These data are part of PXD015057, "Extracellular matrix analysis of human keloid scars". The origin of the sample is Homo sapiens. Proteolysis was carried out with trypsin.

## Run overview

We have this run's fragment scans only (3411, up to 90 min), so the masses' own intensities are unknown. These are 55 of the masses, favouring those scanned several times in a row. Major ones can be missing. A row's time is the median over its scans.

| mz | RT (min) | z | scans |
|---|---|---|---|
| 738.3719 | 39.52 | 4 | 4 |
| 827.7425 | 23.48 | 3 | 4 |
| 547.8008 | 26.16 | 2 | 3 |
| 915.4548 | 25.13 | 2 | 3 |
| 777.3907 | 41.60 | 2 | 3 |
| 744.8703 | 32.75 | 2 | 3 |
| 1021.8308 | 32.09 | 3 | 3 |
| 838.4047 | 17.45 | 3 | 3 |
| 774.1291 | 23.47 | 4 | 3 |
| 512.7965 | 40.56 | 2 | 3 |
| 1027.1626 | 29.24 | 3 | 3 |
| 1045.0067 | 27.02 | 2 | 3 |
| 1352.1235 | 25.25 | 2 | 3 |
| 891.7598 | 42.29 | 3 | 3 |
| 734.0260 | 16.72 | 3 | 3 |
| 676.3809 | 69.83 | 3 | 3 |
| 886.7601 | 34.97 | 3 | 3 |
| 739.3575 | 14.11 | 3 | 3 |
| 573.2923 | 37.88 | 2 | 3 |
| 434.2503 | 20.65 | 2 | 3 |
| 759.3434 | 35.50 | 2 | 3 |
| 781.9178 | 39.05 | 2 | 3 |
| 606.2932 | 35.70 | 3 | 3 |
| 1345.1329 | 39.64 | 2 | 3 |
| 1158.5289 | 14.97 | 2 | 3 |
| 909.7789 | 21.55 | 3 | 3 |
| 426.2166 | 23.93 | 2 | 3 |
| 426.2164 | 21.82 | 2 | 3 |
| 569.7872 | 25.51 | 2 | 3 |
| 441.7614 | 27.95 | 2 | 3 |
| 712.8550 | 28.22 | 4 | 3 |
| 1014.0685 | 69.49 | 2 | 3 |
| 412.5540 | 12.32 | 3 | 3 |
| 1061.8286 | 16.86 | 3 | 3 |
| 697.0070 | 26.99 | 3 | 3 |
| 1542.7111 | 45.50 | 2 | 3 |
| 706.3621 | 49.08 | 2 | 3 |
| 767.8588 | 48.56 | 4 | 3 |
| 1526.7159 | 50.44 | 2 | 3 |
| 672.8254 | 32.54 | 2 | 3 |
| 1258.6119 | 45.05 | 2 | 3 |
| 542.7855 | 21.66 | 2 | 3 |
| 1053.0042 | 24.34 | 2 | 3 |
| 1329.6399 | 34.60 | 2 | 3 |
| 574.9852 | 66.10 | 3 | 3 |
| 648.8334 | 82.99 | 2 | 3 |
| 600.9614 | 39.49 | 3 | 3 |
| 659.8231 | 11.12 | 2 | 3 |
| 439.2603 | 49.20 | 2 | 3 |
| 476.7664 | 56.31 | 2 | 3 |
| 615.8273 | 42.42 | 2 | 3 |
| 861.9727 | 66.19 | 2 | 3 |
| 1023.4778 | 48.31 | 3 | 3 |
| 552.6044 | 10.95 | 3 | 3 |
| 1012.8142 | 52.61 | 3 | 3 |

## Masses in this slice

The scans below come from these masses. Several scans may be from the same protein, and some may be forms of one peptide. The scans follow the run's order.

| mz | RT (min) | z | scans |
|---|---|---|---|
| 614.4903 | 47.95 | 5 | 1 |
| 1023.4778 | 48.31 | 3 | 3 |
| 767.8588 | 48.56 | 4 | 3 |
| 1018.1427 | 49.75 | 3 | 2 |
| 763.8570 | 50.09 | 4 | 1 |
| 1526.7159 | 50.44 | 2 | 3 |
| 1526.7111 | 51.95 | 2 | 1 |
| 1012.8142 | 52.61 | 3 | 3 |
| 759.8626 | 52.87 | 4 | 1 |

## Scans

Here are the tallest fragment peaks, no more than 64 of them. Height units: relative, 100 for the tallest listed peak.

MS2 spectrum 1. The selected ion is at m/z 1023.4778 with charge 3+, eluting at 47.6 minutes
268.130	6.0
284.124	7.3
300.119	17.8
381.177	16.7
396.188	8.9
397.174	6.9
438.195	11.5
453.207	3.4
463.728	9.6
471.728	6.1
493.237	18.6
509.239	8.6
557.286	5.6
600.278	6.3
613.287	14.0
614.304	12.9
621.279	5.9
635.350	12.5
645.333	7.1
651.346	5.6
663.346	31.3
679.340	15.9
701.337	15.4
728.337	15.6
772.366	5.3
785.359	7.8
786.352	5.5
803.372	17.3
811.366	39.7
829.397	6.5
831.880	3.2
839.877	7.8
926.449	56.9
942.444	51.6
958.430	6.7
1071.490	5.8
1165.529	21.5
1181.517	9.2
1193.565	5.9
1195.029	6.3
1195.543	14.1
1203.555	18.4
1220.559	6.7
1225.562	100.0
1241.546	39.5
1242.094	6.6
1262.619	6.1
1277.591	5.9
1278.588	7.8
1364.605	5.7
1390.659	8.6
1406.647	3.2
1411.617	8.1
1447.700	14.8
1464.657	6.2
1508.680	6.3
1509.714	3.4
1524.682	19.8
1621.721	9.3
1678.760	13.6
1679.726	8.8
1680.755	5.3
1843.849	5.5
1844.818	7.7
First choice: GLP[Oxidation]GPPGAP[Oxidation]GPQGFQGPP[Oxidation]GEPGEP[Oxidation]GASGPMGPR (confidence 15%); alternatively GLPGPP[Oxidation]GAP[Oxidation]GPQGFQGPP[Oxidation]GEPGEP[Oxidation]GASGPMGPR (confidence 15%)
What each peak is (top candidate): internal P[Oxidation]GP = 268.130; internal GEP = 284.124; internal P[Oxidation]GE = 300.119; internal P[Oxidation]GPQ = 396.188; internal PP[Oxidation]GE = 397.174; internal P[Oxidation]GPQG = 453.207; y10^2+ = 471.728; internal P[Oxidation]GPPGA = 493.237; y5 = 557.286; internal P[Oxidation]GPQGF = 600.278; y13^2+ = 613.287; y6 = 614.304; a8 = 635.350; b8-H2O = 645.333; b8 = 663.346; y7 = 701.337; y8 = 772.366; y17^2+ = 811.366; y9 = 829.397; y18^2+ = 839.877; y10 = 942.444; y11 = 1071.490; y25-NH3^2+ = 1195.029; y25^2+ = 1203.555; y13 = 1225.562; b14 = 1262.619; y29^2+ = 1364.605; b15 = 1390.659; y15 = 1411.617; b16 = 1447.700; y16 = 1524.682; y17 = 1621.721; y18 = 1678.760; b20 = 1843.849

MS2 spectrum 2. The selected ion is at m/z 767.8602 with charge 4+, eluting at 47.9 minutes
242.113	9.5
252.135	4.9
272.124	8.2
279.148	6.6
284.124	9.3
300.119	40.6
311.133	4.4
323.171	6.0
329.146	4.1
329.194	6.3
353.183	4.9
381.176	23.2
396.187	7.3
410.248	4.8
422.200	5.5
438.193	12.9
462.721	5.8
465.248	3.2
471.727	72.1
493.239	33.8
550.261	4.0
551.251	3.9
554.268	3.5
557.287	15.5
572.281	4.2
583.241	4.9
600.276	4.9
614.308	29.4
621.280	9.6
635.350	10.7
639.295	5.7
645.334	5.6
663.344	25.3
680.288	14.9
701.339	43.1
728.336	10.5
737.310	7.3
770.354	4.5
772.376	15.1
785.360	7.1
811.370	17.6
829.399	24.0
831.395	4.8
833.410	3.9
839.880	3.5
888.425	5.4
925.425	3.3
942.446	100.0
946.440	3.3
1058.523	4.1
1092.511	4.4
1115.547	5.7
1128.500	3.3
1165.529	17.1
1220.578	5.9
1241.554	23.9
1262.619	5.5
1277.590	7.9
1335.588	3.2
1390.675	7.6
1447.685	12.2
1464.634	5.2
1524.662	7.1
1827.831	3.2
First choice: GLP[Oxidation]GPPGAP[Oxidation]GPQGFQGPPGEP[Oxidation]GEP[Oxidation]GASGPMGPR (confidence 75%)
What each peak is: internal GAP[Oxidation] = 242.113; internal GPP = 252.135; y5^2+ = 279.148; internal PGE = 284.124; internal GEP[Oxidation] = 300.119; b4-H2O = 323.171; internal P[Oxidation]GAS = 329.146; y3 = 329.194; internal PPGE = 381.176; internal P[Oxidation]GPQ = 396.187; internal P[Oxidation]GPPG = 422.200; y10-H2O^2+ = 462.721; y10^2+ = 471.727; internal P[Oxidation]GPPGA = 493.239; y5 = 557.287; internal P[Oxidation]GPQGF = 600.276; y6 = 614.308; y13^2+ = 621.280; a8 = 635.350; b8-H2O = 645.334; b8 = 663.344; y7 = 701.339; y8 = 772.376; y17^2+ = 811.370; y9 = 829.399; b10 = 833.410; y18^2+ = 839.880; y10-NH3 = 925.425; y10 = 942.446; b12 = 1058.523; b13 = 1115.547; y12 = 1128.500; y13 = 1241.554; b14 = 1262.619; b15 = 1390.675; b16 = 1447.685; y16 = 1524.662

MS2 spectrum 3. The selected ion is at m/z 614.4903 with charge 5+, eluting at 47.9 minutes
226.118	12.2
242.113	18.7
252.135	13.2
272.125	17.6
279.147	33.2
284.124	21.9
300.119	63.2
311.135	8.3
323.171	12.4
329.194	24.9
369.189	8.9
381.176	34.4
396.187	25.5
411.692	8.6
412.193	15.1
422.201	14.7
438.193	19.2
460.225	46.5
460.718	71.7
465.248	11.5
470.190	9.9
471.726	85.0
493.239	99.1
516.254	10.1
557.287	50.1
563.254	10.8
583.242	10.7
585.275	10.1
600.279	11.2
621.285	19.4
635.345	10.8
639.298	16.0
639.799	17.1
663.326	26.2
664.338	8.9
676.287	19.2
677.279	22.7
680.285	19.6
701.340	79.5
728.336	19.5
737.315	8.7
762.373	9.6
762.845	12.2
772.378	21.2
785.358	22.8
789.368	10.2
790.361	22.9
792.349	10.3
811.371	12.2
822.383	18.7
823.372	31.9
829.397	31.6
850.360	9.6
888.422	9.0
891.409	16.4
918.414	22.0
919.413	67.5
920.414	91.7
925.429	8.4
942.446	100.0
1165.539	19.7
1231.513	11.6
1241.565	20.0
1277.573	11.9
First choice: GLP[Oxidation]GPP[Oxidation]GAPGPQGFQGPPGEP[Oxidation]GEP[Oxidation]GASGPMGPR (confidence 15%); alternatively GLP[Oxidation]GPPGAP[Oxidation]GPQGFQGPPGEP[Oxidation]GEP[Oxidation]GASGPMGPR (confidence 15%)
What each peak is (top candidate): internal GAP = 226.118; internal P[Oxidation]GA = 242.113; internal PGP = 252.135; y5^2+ = 279.147; internal PGE = 284.124; internal GEP[Oxidation] = 300.119; b4-H2O = 323.171; y3 = 329.194; internal P[Oxidation]GPP[Oxidation] = 381.176; internal P[Oxidation]GAPG = 396.187; internal P[Oxidation]GEP[Oxidation]G = 470.190; y10^2+ = 471.726; internal PP[Oxidation]GAPG = 493.239; y5 = 557.287; y13^2+ = 621.285; y7 = 701.340; y16^2+ = 762.845; y8 = 772.378; y17^2+ = 811.371; y9 = 829.397; y10-NH3 = 925.429; y10 = 942.446; y13 = 1241.565

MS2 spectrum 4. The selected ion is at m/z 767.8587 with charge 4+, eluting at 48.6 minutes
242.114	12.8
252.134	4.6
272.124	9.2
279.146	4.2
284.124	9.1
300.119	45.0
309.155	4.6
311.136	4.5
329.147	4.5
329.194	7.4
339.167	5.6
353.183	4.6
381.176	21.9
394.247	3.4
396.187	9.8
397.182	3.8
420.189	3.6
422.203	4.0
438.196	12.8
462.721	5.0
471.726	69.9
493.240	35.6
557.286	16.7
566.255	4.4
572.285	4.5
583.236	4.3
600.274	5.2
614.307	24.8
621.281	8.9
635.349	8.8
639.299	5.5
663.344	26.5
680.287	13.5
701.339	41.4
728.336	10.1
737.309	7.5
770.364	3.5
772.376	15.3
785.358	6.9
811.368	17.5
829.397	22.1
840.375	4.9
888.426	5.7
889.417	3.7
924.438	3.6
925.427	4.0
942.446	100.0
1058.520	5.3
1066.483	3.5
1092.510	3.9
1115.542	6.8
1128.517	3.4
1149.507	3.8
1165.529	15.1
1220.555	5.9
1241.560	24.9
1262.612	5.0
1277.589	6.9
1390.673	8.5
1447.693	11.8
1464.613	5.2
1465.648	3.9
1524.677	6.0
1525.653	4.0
First choice: GLP[Oxidation]GPPGAP[Oxidation]GPQGFQGPPGEP[Oxidation]GEP[Oxidation]GASGPMGPR (confidence 35%); alternatively GLPGPP[Oxidation]GAP[Oxidation]GPQGFQGPPGEP[Oxidation]GEP[Oxidation]GASGPMGPR (confidence 35%)
What each peak is (top candidate): internal GAP[Oxidation] = 242.114; internal GPP = 252.134; y5^2+ = 279.146; internal PGE = 284.124; internal GEP[Oxidation] = 300.119; internal GPPG = 309.155; internal P[Oxidation]GAS = 329.147; y3 = 329.194; internal PGAP[Oxidation] = 339.167; internal PPGE = 381.176; internal P[Oxidation]GPQ = 396.187; internal P[Oxidation]GPPG = 422.203; y10-H2O^2+ = 462.721; y10^2+ = 471.726; internal P[Oxidation]GPPGA = 493.240; y5 = 557.286; internal PGEP[Oxidation]GE = 583.236; internal P[Oxidation]GPQGF = 600.274; y6 = 614.307; y13^2+ = 621.281; a8 = 635.349; b8 = 663.344; y7 = 701.339; y8 = 772.376; y17^2+ = 811.368; y9 = 829.397; y10-H2O = 924.438; y10-NH3 = 925.427; y10 = 942.446; b12 = 1058.520; b13 = 1115.542; y12 = 1128.517; y13 = 1241.560; b14 = 1262.612; b15 = 1390.673; b16 = 1447.693; y16 = 1524.677

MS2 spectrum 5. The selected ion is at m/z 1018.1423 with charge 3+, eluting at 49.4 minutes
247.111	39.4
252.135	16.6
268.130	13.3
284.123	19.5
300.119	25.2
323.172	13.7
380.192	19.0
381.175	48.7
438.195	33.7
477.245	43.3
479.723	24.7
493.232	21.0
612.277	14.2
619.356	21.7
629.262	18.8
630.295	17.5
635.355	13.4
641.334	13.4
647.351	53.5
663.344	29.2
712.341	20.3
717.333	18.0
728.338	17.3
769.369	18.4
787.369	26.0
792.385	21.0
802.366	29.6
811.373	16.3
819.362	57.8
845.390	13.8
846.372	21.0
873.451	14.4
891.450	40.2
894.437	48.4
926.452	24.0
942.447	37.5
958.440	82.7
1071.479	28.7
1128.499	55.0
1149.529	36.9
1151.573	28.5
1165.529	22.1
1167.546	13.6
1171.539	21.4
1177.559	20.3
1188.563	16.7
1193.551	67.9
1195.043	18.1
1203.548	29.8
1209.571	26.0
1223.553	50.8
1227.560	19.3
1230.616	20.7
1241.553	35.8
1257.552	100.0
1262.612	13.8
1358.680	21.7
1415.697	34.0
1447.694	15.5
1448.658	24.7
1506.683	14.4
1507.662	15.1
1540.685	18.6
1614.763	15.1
First choice: GLPGPPGAPGPQGFQGPP[Oxidation]GEP[Oxidation]GEPGASGP[Oxidation]MGPR (confidence 10%); alternatively GLPGPPGAPGPQGFQGPP[Oxidation]GEP[Oxidation]GEPGASGPMGP[Oxidation]R (confidence 10%); alternatively GLPGPPGAPGPQGFQGPP[Oxidation]GEP[Oxidation]GEPGASGPM[Oxidation]GPR (confidence 10%)
What each peak is (top candidate): internal PGP = 252.135; internal GPP[Oxidation] = 268.130; internal GEP = 284.123; internal P[Oxidation]GE = 300.119; internal PPGA = 323.172; internal PGPQ = 380.192; internal PGPPGA = 477.245; y13-H2O^2+ = 612.277; a8 = 619.356; y6 = 630.295; b8 = 647.351; y7 = 717.333; y17^2+ = 819.362; y9 = 845.390; y10 = 942.447; y11 = 1071.479; y12 = 1128.499; y25-NH3^2+ = 1195.043; y25^2+ = 1203.548; y13-H2O = 1223.553; b14 = 1230.616; y13 = 1241.553; b15 = 1358.680; b16 = 1415.697; y16 = 1540.685

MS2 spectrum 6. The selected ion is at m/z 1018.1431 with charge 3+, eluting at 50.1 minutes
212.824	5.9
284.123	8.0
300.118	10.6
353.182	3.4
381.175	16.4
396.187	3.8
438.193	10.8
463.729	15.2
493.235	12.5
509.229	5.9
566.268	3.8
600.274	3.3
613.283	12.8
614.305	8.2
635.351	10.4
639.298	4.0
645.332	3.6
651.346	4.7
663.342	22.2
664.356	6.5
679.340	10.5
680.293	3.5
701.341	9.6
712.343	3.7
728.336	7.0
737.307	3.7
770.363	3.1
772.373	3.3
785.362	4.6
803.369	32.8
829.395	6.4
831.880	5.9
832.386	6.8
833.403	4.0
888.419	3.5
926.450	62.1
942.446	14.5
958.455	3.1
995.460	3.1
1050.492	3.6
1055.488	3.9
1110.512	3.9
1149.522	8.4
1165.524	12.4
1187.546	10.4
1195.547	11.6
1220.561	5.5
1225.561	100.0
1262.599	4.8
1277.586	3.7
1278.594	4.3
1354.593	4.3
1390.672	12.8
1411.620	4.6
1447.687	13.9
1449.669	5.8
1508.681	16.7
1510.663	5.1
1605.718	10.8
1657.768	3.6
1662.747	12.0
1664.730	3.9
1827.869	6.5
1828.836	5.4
First choice: GLP[Oxidation]GPPGAP[Oxidation]GPQGFQGPPGEP[Oxidation]GEPGASGPMGPR (confidence 35%)
What each peak is: internal PGE = 284.123; internal GEP[Oxidation] = 300.118; internal PPGE = 381.175; internal P[Oxidation]GPQ = 396.187; y10^2+ = 463.729; internal P[Oxidation]GPPGA = 493.235; internal P[Oxidation]GPQGF = 600.274; y13^2+ = 613.283; y6 = 614.305; a8 = 635.351; b8-H2O = 645.332; b8 = 663.342; y7 = 701.341; y8 = 772.373; y17^2+ = 803.369; y9 = 829.395; y18^2+ = 831.880; y18^2+ isotope = 832.386; b10 = 833.403; y10 = 926.450; y11 = 1055.488; y23^2+ = 1110.512; y25^2+ = 1195.547; y13 = 1225.561; b14 = 1262.599; y14 = 1354.593; b15 = 1390.672; y15 = 1411.620; b16 = 1447.687; y16 = 1508.681; y17 = 1605.718; y18 = 1662.747; b20 = 1827.869

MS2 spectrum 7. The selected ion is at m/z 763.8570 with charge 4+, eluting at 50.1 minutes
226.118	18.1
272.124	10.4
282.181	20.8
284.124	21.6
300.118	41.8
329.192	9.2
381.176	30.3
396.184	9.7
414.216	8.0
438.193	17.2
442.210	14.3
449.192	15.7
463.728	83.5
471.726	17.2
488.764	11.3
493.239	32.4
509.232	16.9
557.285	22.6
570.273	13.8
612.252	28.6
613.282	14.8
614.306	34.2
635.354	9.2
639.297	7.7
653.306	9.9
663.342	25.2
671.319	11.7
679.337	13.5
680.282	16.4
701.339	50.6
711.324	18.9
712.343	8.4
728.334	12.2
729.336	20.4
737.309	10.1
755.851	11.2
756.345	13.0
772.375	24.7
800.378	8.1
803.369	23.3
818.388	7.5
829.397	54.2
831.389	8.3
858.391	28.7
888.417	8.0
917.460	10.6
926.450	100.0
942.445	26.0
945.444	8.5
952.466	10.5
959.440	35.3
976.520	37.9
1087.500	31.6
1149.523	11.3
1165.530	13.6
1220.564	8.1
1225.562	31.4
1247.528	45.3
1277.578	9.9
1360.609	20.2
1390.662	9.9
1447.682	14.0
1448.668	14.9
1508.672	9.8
First choice: GLP[Oxidation]GPPGAP[Oxidation]GPQGFQGPPGEP[Oxidation]GEPGASGPMGPR (confidence 10%); alternatively GLPGPP[Oxidation]GAP[Oxidation]GPQGFQGPPGEP[Oxidation]GEPGASGPMGPR (confidence 10%); alternatively GLP[Oxidation]GPP[Oxidation]GAPGPQGFQGPPGEP[Oxidation]GEPGASGPMGPR (confidence 10%)
What each peak is (top candidate): internal PGA = 226.118; internal PGE = 284.124; internal GEP[Oxidation] = 300.118; y3 = 329.192; internal PPGE = 381.176; internal P[Oxidation]GPQ = 396.184; y10^2+ = 463.728; internal P[Oxidation]GPPGA = 493.239; y5 = 557.285; y13^2+ = 613.282; y6 = 614.306; a8 = 635.354; b8 = 663.342; y7 = 701.339; y8 = 772.375; y17^2+ = 803.369; y9 = 829.397; y10 = 926.450; y13 = 1225.562; b15 = 1390.662; b16 = 1447.682; y16 = 1508.672

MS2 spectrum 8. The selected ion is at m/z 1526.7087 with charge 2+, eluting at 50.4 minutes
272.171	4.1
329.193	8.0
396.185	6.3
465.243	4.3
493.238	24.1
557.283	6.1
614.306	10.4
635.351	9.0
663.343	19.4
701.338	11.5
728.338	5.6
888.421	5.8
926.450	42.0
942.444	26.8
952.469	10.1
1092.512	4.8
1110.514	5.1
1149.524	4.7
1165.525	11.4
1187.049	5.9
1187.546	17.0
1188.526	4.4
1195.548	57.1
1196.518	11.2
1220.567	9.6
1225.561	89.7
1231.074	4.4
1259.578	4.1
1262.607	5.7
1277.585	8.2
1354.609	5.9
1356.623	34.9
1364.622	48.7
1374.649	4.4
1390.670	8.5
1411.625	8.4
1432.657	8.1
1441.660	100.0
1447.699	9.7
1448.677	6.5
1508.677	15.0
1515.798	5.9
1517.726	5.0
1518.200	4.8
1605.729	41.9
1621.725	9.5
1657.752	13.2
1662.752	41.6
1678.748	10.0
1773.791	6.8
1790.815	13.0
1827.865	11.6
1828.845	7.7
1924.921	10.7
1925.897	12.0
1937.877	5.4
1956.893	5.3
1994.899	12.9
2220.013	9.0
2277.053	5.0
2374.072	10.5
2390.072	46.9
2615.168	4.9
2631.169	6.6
First choice: GLPGPP[Oxidation]GAP[Oxidation]GPQGFQGPPGEP[Oxidation]GEPGASGPMGPR (confidence 55%); alternatively GLP[Oxidation]GPPGAP[Oxidation]GPQGFQGPPGEPGEP[Oxidation]GASGPMGPR (confidence 10%); alternatively GLPGPP[Oxidation]GAP[Oxidation]GPQGFQGPPGEPGEP[Oxidation]GASGPMGPR (confidence 10%)
What each peak is (top candidate): y2 = 272.171; y3 = 329.193; internal P[Oxidation]GPQ = 396.185; internal PGPP[Oxidation]GA = 493.238; y5 = 557.283; y6 = 614.306; a8 = 635.351; b8 = 663.343; y7 = 701.338; y10 = 926.450; y23^2+ = 1110.514; y25^2+ = 1195.548; y13 = 1225.561; y26^2+ = 1231.074; y27^2+ = 1259.578; b14 = 1262.607; y14 = 1354.609; y29^2+ = 1364.622; b15 = 1390.670; y15 = 1411.625; y31-H2O^2+ = 1432.657; y31^2+ = 1441.660; b16 = 1447.699; y16 = 1508.677; p-NH3^2+ = 1518.200; y17 = 1605.729; y18 = 1662.752; y19-NH3 = 1773.791; y19 = 1790.815; b20 = 1827.865; y20 = 1937.877; y21 = 1994.899; y23 = 2220.013; y24 = 2277.053; y25 = 2390.072; y28 = 2631.169

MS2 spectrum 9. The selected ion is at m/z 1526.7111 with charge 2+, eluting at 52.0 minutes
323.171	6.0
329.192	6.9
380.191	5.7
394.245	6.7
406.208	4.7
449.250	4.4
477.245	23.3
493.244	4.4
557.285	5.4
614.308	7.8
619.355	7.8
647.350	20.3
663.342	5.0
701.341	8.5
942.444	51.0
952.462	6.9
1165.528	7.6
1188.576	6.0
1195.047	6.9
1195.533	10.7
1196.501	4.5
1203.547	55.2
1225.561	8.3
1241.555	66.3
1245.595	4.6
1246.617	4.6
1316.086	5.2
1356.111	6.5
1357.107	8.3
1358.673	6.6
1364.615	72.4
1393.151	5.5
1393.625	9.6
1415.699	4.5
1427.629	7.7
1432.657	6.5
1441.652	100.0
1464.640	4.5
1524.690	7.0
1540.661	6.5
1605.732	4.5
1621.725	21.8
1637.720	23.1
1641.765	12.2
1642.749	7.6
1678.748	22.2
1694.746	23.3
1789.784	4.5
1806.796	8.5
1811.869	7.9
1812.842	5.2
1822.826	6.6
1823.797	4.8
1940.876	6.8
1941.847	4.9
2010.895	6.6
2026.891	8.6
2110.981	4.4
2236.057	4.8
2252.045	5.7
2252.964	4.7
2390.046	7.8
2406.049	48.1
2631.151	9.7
First choice: GLPGPPGAP[Oxidation]GPQGFQGPPGEP[Oxidation]GEP[Oxidation]GASGPMGPR (confidence 40%); alternatively GLPGPPGAPGPQGFQGPP[Oxidation]GEP[Oxidation]GEP[Oxidation]GASGPMGPR (confidence 30%)
What each peak is (top candidate): internal PPGA = 323.171; y3 = 329.192; internal QGPP = 380.191; internal PGPPG = 406.208; internal PGPPGA = 477.245; y5 = 557.285; y6 = 614.308; a8 = 619.355; b8 = 647.350; y7 = 701.341; y10 = 942.444; y25^2+ = 1203.547; y13 = 1241.555; b14 = 1246.617; y28^2+ = 1316.086; y29-NH3^2+ = 1356.111; y29^2+ = 1364.615; y30^2+ = 1393.151; y15 = 1427.629; y31-H2O^2+ = 1432.657; y31^2+ = 1441.652; y16 = 1524.690; y17 = 1621.725; y18 = 1678.748; y19-NH3 = 1789.784; y19 = 1806.796; b20 = 1811.869; y21 = 2010.895; b23 = 2110.981; y25 = 2406.049; y28 = 2631.151

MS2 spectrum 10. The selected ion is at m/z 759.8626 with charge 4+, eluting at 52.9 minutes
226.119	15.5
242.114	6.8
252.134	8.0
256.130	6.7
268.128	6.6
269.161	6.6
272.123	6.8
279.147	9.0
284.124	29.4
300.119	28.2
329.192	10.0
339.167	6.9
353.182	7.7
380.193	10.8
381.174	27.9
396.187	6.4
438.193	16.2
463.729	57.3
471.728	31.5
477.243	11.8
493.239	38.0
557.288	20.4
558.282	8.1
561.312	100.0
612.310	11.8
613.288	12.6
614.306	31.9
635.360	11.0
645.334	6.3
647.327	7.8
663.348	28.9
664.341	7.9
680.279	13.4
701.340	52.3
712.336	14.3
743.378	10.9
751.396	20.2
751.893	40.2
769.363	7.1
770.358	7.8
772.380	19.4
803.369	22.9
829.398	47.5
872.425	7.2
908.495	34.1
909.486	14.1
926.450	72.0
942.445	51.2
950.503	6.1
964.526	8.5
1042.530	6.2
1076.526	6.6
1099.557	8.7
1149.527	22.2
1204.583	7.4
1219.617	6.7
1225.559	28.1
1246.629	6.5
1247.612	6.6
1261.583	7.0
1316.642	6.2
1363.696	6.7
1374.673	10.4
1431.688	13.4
First choice: GLP[Oxidation]GPPGAPGPQGFQGPPGEP[Oxidation]GEPGASGPMGPR (confidence 10%); alternatively GLPGPP[Oxidation]GAPGPQGFQGPPGEP[Oxidation]GEPGASGPMGPR (confidence 10%); alternatively GLP[Oxidation]GPPGAPGPQGFQGPPGEPGEP[Oxidation]GASGPMGPR (confidence 5%); alternatively GLPGPP[Oxidation]GAPGPQGFQGPPGEPGEP[Oxidation]GASGPMGPR (confidence 5%)
What each peak is (top candidate): internal PGA = 226.119; internal SGP = 242.114; internal GPP = 252.134; internal P[Oxidation]GP = 268.128; y5^2+ = 279.147; internal PGE = 284.124; internal GEP[Oxidation] = 300.119; y3 = 329.192; internal PGPQ = 380.193; internal PPGE = 381.174; y10^2+ = 463.729; internal PPGAPG = 477.243; internal P[Oxidation]GPPGA = 493.239; y5 = 557.288; y13^2+ = 613.288; y6 = 614.306; b8-H2O = 645.334; b8 = 663.348; y7 = 701.340; y8 = 772.380; y17^2+ = 803.369; y9 = 829.398; y10 = 926.450; b12 = 1042.530; b13 = 1099.557; y13 = 1225.559; b14 = 1246.629; b15 = 1374.673; b16 = 1431.688

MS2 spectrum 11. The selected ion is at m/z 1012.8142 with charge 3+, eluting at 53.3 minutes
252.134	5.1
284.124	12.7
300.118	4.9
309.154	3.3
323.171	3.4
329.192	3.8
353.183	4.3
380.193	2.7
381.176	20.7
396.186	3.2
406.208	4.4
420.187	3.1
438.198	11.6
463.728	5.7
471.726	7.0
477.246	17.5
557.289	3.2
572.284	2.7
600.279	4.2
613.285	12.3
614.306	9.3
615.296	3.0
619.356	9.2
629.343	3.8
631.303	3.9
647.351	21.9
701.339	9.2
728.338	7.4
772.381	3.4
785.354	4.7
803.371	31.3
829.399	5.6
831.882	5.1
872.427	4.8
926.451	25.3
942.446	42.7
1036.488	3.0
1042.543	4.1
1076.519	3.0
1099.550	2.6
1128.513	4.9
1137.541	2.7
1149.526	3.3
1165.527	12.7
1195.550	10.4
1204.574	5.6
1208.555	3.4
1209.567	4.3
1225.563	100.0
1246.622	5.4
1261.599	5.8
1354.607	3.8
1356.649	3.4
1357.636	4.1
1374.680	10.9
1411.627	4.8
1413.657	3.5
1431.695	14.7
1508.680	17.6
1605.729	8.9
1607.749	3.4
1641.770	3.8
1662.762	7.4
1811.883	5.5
First choice: GLPGPPGAP[Oxidation]GPQGFQGPPGEPGEP[Oxidation]GASGPMGPR (confidence 65%)
What each peak is: internal PGP = 252.134; internal PGE = 284.124; internal GEP[Oxidation] = 300.118; internal GPPG = 309.154; internal PPGA = 323.171; y3 = 329.192; internal QGPP = 380.193; internal PPGE = 381.176; internal P[Oxidation]GPQ = 396.186; internal PGPPG = 406.208; internal PGEPG = 438.198; y10^2+ = 471.726; internal PGPPGA = 477.246; y5 = 557.289; internal P[Oxidation]GPQGF = 600.279; y13^2+ = 613.285; y6 = 614.306; a8 = 619.356; b8-H2O = 629.343; b8 = 647.351; y7 = 701.339; y8 = 772.381; y17^2+ = 803.371; y9 = 829.399; y18^2+ = 831.882; y10 = 942.446; b12 = 1042.543; b13 = 1099.550; y12 = 1128.513; y25^2+ = 1195.550; y13 = 1225.563; b14 = 1246.622; y14 = 1354.607; b15-NH3 = 1357.636; b15 = 1374.680; y15 = 1411.627; b16 = 1431.695; y16 = 1508.680; y17 = 1605.729; y18 = 1662.762; b20 = 1811.883

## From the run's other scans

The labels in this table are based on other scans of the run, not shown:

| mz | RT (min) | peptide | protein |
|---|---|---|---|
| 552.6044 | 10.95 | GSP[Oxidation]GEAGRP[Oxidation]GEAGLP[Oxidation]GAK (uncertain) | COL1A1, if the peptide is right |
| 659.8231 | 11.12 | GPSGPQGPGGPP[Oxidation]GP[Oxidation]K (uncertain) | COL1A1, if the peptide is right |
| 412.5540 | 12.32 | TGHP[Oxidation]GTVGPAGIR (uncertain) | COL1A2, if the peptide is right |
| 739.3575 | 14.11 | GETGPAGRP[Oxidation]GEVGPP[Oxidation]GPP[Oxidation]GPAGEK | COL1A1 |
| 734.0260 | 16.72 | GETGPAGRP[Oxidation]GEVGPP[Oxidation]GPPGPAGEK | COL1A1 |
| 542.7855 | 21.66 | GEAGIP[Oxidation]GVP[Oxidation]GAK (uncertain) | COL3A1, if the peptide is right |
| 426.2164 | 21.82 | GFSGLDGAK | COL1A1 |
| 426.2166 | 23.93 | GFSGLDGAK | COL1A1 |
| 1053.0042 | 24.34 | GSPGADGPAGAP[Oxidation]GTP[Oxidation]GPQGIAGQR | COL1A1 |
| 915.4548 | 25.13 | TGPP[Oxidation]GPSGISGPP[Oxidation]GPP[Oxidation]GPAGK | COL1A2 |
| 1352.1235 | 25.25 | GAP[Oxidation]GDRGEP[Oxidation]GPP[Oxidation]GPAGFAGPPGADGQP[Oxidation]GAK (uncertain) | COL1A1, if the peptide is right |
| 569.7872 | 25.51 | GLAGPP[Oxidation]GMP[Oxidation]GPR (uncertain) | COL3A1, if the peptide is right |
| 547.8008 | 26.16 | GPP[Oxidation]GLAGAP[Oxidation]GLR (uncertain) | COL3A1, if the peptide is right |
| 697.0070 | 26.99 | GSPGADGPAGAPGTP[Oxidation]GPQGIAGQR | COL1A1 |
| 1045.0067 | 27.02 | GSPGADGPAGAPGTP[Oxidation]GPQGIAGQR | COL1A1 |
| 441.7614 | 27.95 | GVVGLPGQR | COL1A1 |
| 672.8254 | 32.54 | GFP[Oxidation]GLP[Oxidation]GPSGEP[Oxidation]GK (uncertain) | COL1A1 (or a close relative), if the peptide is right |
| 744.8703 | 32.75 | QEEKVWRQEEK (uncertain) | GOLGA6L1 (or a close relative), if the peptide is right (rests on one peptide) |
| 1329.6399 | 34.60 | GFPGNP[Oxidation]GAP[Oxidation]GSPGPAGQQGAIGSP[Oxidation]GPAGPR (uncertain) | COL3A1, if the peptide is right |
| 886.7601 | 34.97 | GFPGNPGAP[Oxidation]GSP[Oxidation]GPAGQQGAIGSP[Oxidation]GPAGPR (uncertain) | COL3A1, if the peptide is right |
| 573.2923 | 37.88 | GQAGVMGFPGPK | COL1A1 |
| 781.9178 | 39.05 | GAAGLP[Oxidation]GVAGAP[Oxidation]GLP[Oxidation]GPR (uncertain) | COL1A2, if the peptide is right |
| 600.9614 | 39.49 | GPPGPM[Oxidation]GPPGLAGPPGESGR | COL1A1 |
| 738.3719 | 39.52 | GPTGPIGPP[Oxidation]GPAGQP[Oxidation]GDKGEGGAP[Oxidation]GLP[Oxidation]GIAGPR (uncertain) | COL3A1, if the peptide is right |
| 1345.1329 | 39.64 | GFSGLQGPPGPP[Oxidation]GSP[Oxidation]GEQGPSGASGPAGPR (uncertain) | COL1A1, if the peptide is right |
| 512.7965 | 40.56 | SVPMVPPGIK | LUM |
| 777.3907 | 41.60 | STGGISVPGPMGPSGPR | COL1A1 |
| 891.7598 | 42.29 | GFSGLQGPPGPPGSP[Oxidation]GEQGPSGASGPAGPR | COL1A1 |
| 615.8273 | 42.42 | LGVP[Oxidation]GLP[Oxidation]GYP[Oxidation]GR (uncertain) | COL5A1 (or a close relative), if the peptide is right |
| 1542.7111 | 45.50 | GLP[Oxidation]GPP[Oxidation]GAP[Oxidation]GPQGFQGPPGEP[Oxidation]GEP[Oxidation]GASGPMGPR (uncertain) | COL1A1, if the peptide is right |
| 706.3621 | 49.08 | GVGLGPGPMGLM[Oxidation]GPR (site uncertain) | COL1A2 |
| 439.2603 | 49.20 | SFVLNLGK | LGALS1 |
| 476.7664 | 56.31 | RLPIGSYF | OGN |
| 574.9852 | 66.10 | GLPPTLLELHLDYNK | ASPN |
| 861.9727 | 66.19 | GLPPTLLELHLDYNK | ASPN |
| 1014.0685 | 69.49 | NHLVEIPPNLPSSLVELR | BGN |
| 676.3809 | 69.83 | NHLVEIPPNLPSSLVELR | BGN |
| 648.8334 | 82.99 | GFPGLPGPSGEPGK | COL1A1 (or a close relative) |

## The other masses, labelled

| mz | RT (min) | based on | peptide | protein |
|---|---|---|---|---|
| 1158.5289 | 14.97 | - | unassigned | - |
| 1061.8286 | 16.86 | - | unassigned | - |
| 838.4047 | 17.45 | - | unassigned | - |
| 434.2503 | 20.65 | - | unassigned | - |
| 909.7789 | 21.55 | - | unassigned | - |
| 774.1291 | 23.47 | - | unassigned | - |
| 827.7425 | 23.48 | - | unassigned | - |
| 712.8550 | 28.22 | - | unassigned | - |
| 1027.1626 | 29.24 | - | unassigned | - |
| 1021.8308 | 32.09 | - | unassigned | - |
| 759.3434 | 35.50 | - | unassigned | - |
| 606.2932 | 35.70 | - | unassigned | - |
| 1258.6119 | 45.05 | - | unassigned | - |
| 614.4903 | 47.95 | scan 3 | GLP[Oxidation]GPP[Oxidation]GAPGPQGFQGPPGEP[Oxidation]GEP[Oxidation]GASGPMGPR (only a guess) | COL1A1, if the peptide is right |
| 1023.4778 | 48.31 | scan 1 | GLP[Oxidation]GPPGAP[Oxidation]GPQGFQGPP[Oxidation]GEPGEP[Oxidation]GASGPMGPR (only a guess) | COL1A1, if the peptide is right |
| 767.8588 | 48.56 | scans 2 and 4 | GLP[Oxidation]GPPGAP[Oxidation]GPQGFQGPPGEP[Oxidation]GEP[Oxidation]GASGPMGPR (uncertain) | COL1A1, if the peptide is right |
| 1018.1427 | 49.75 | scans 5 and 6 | GLP[Oxidation]GPPGAP[Oxidation]GPQGFQGPPGEP[Oxidation]GEPGASGPMGPR (only a guess) | COL1A1, if the peptide is right |
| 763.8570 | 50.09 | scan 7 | GLP[Oxidation]GPPGAP[Oxidation]GPQGFQGPPGEP[Oxidation]GEPGASGPMGPR (only a guess) | COL1A1, if the peptide is right |
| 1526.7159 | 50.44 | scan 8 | GLPGPP[Oxidation]GAP[Oxidation]GPQGFQGPPGEP[Oxidation]GEPGASGPMGPR (uncertain) | COL1A1, if the peptide is right |
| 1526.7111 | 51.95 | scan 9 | GLPGPPGAP[Oxidation]GPQGFQGPPGEP[Oxidation]GEP[Oxidation]GASGPMGPR (only a guess) | COL1A1, if the peptide is right |
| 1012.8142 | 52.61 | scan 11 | GLPGPPGAP[Oxidation]GPQGFQGPPGEPGEP[Oxidation]GASGPMGPR (uncertain) | COL1A1, if the peptide is right |
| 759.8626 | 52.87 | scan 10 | GLP[Oxidation]GPPGAPGPQGFQGPPGEP[Oxidation]GEPGASGPMGPR (only a guess) | COL1A1, if the peptide is right |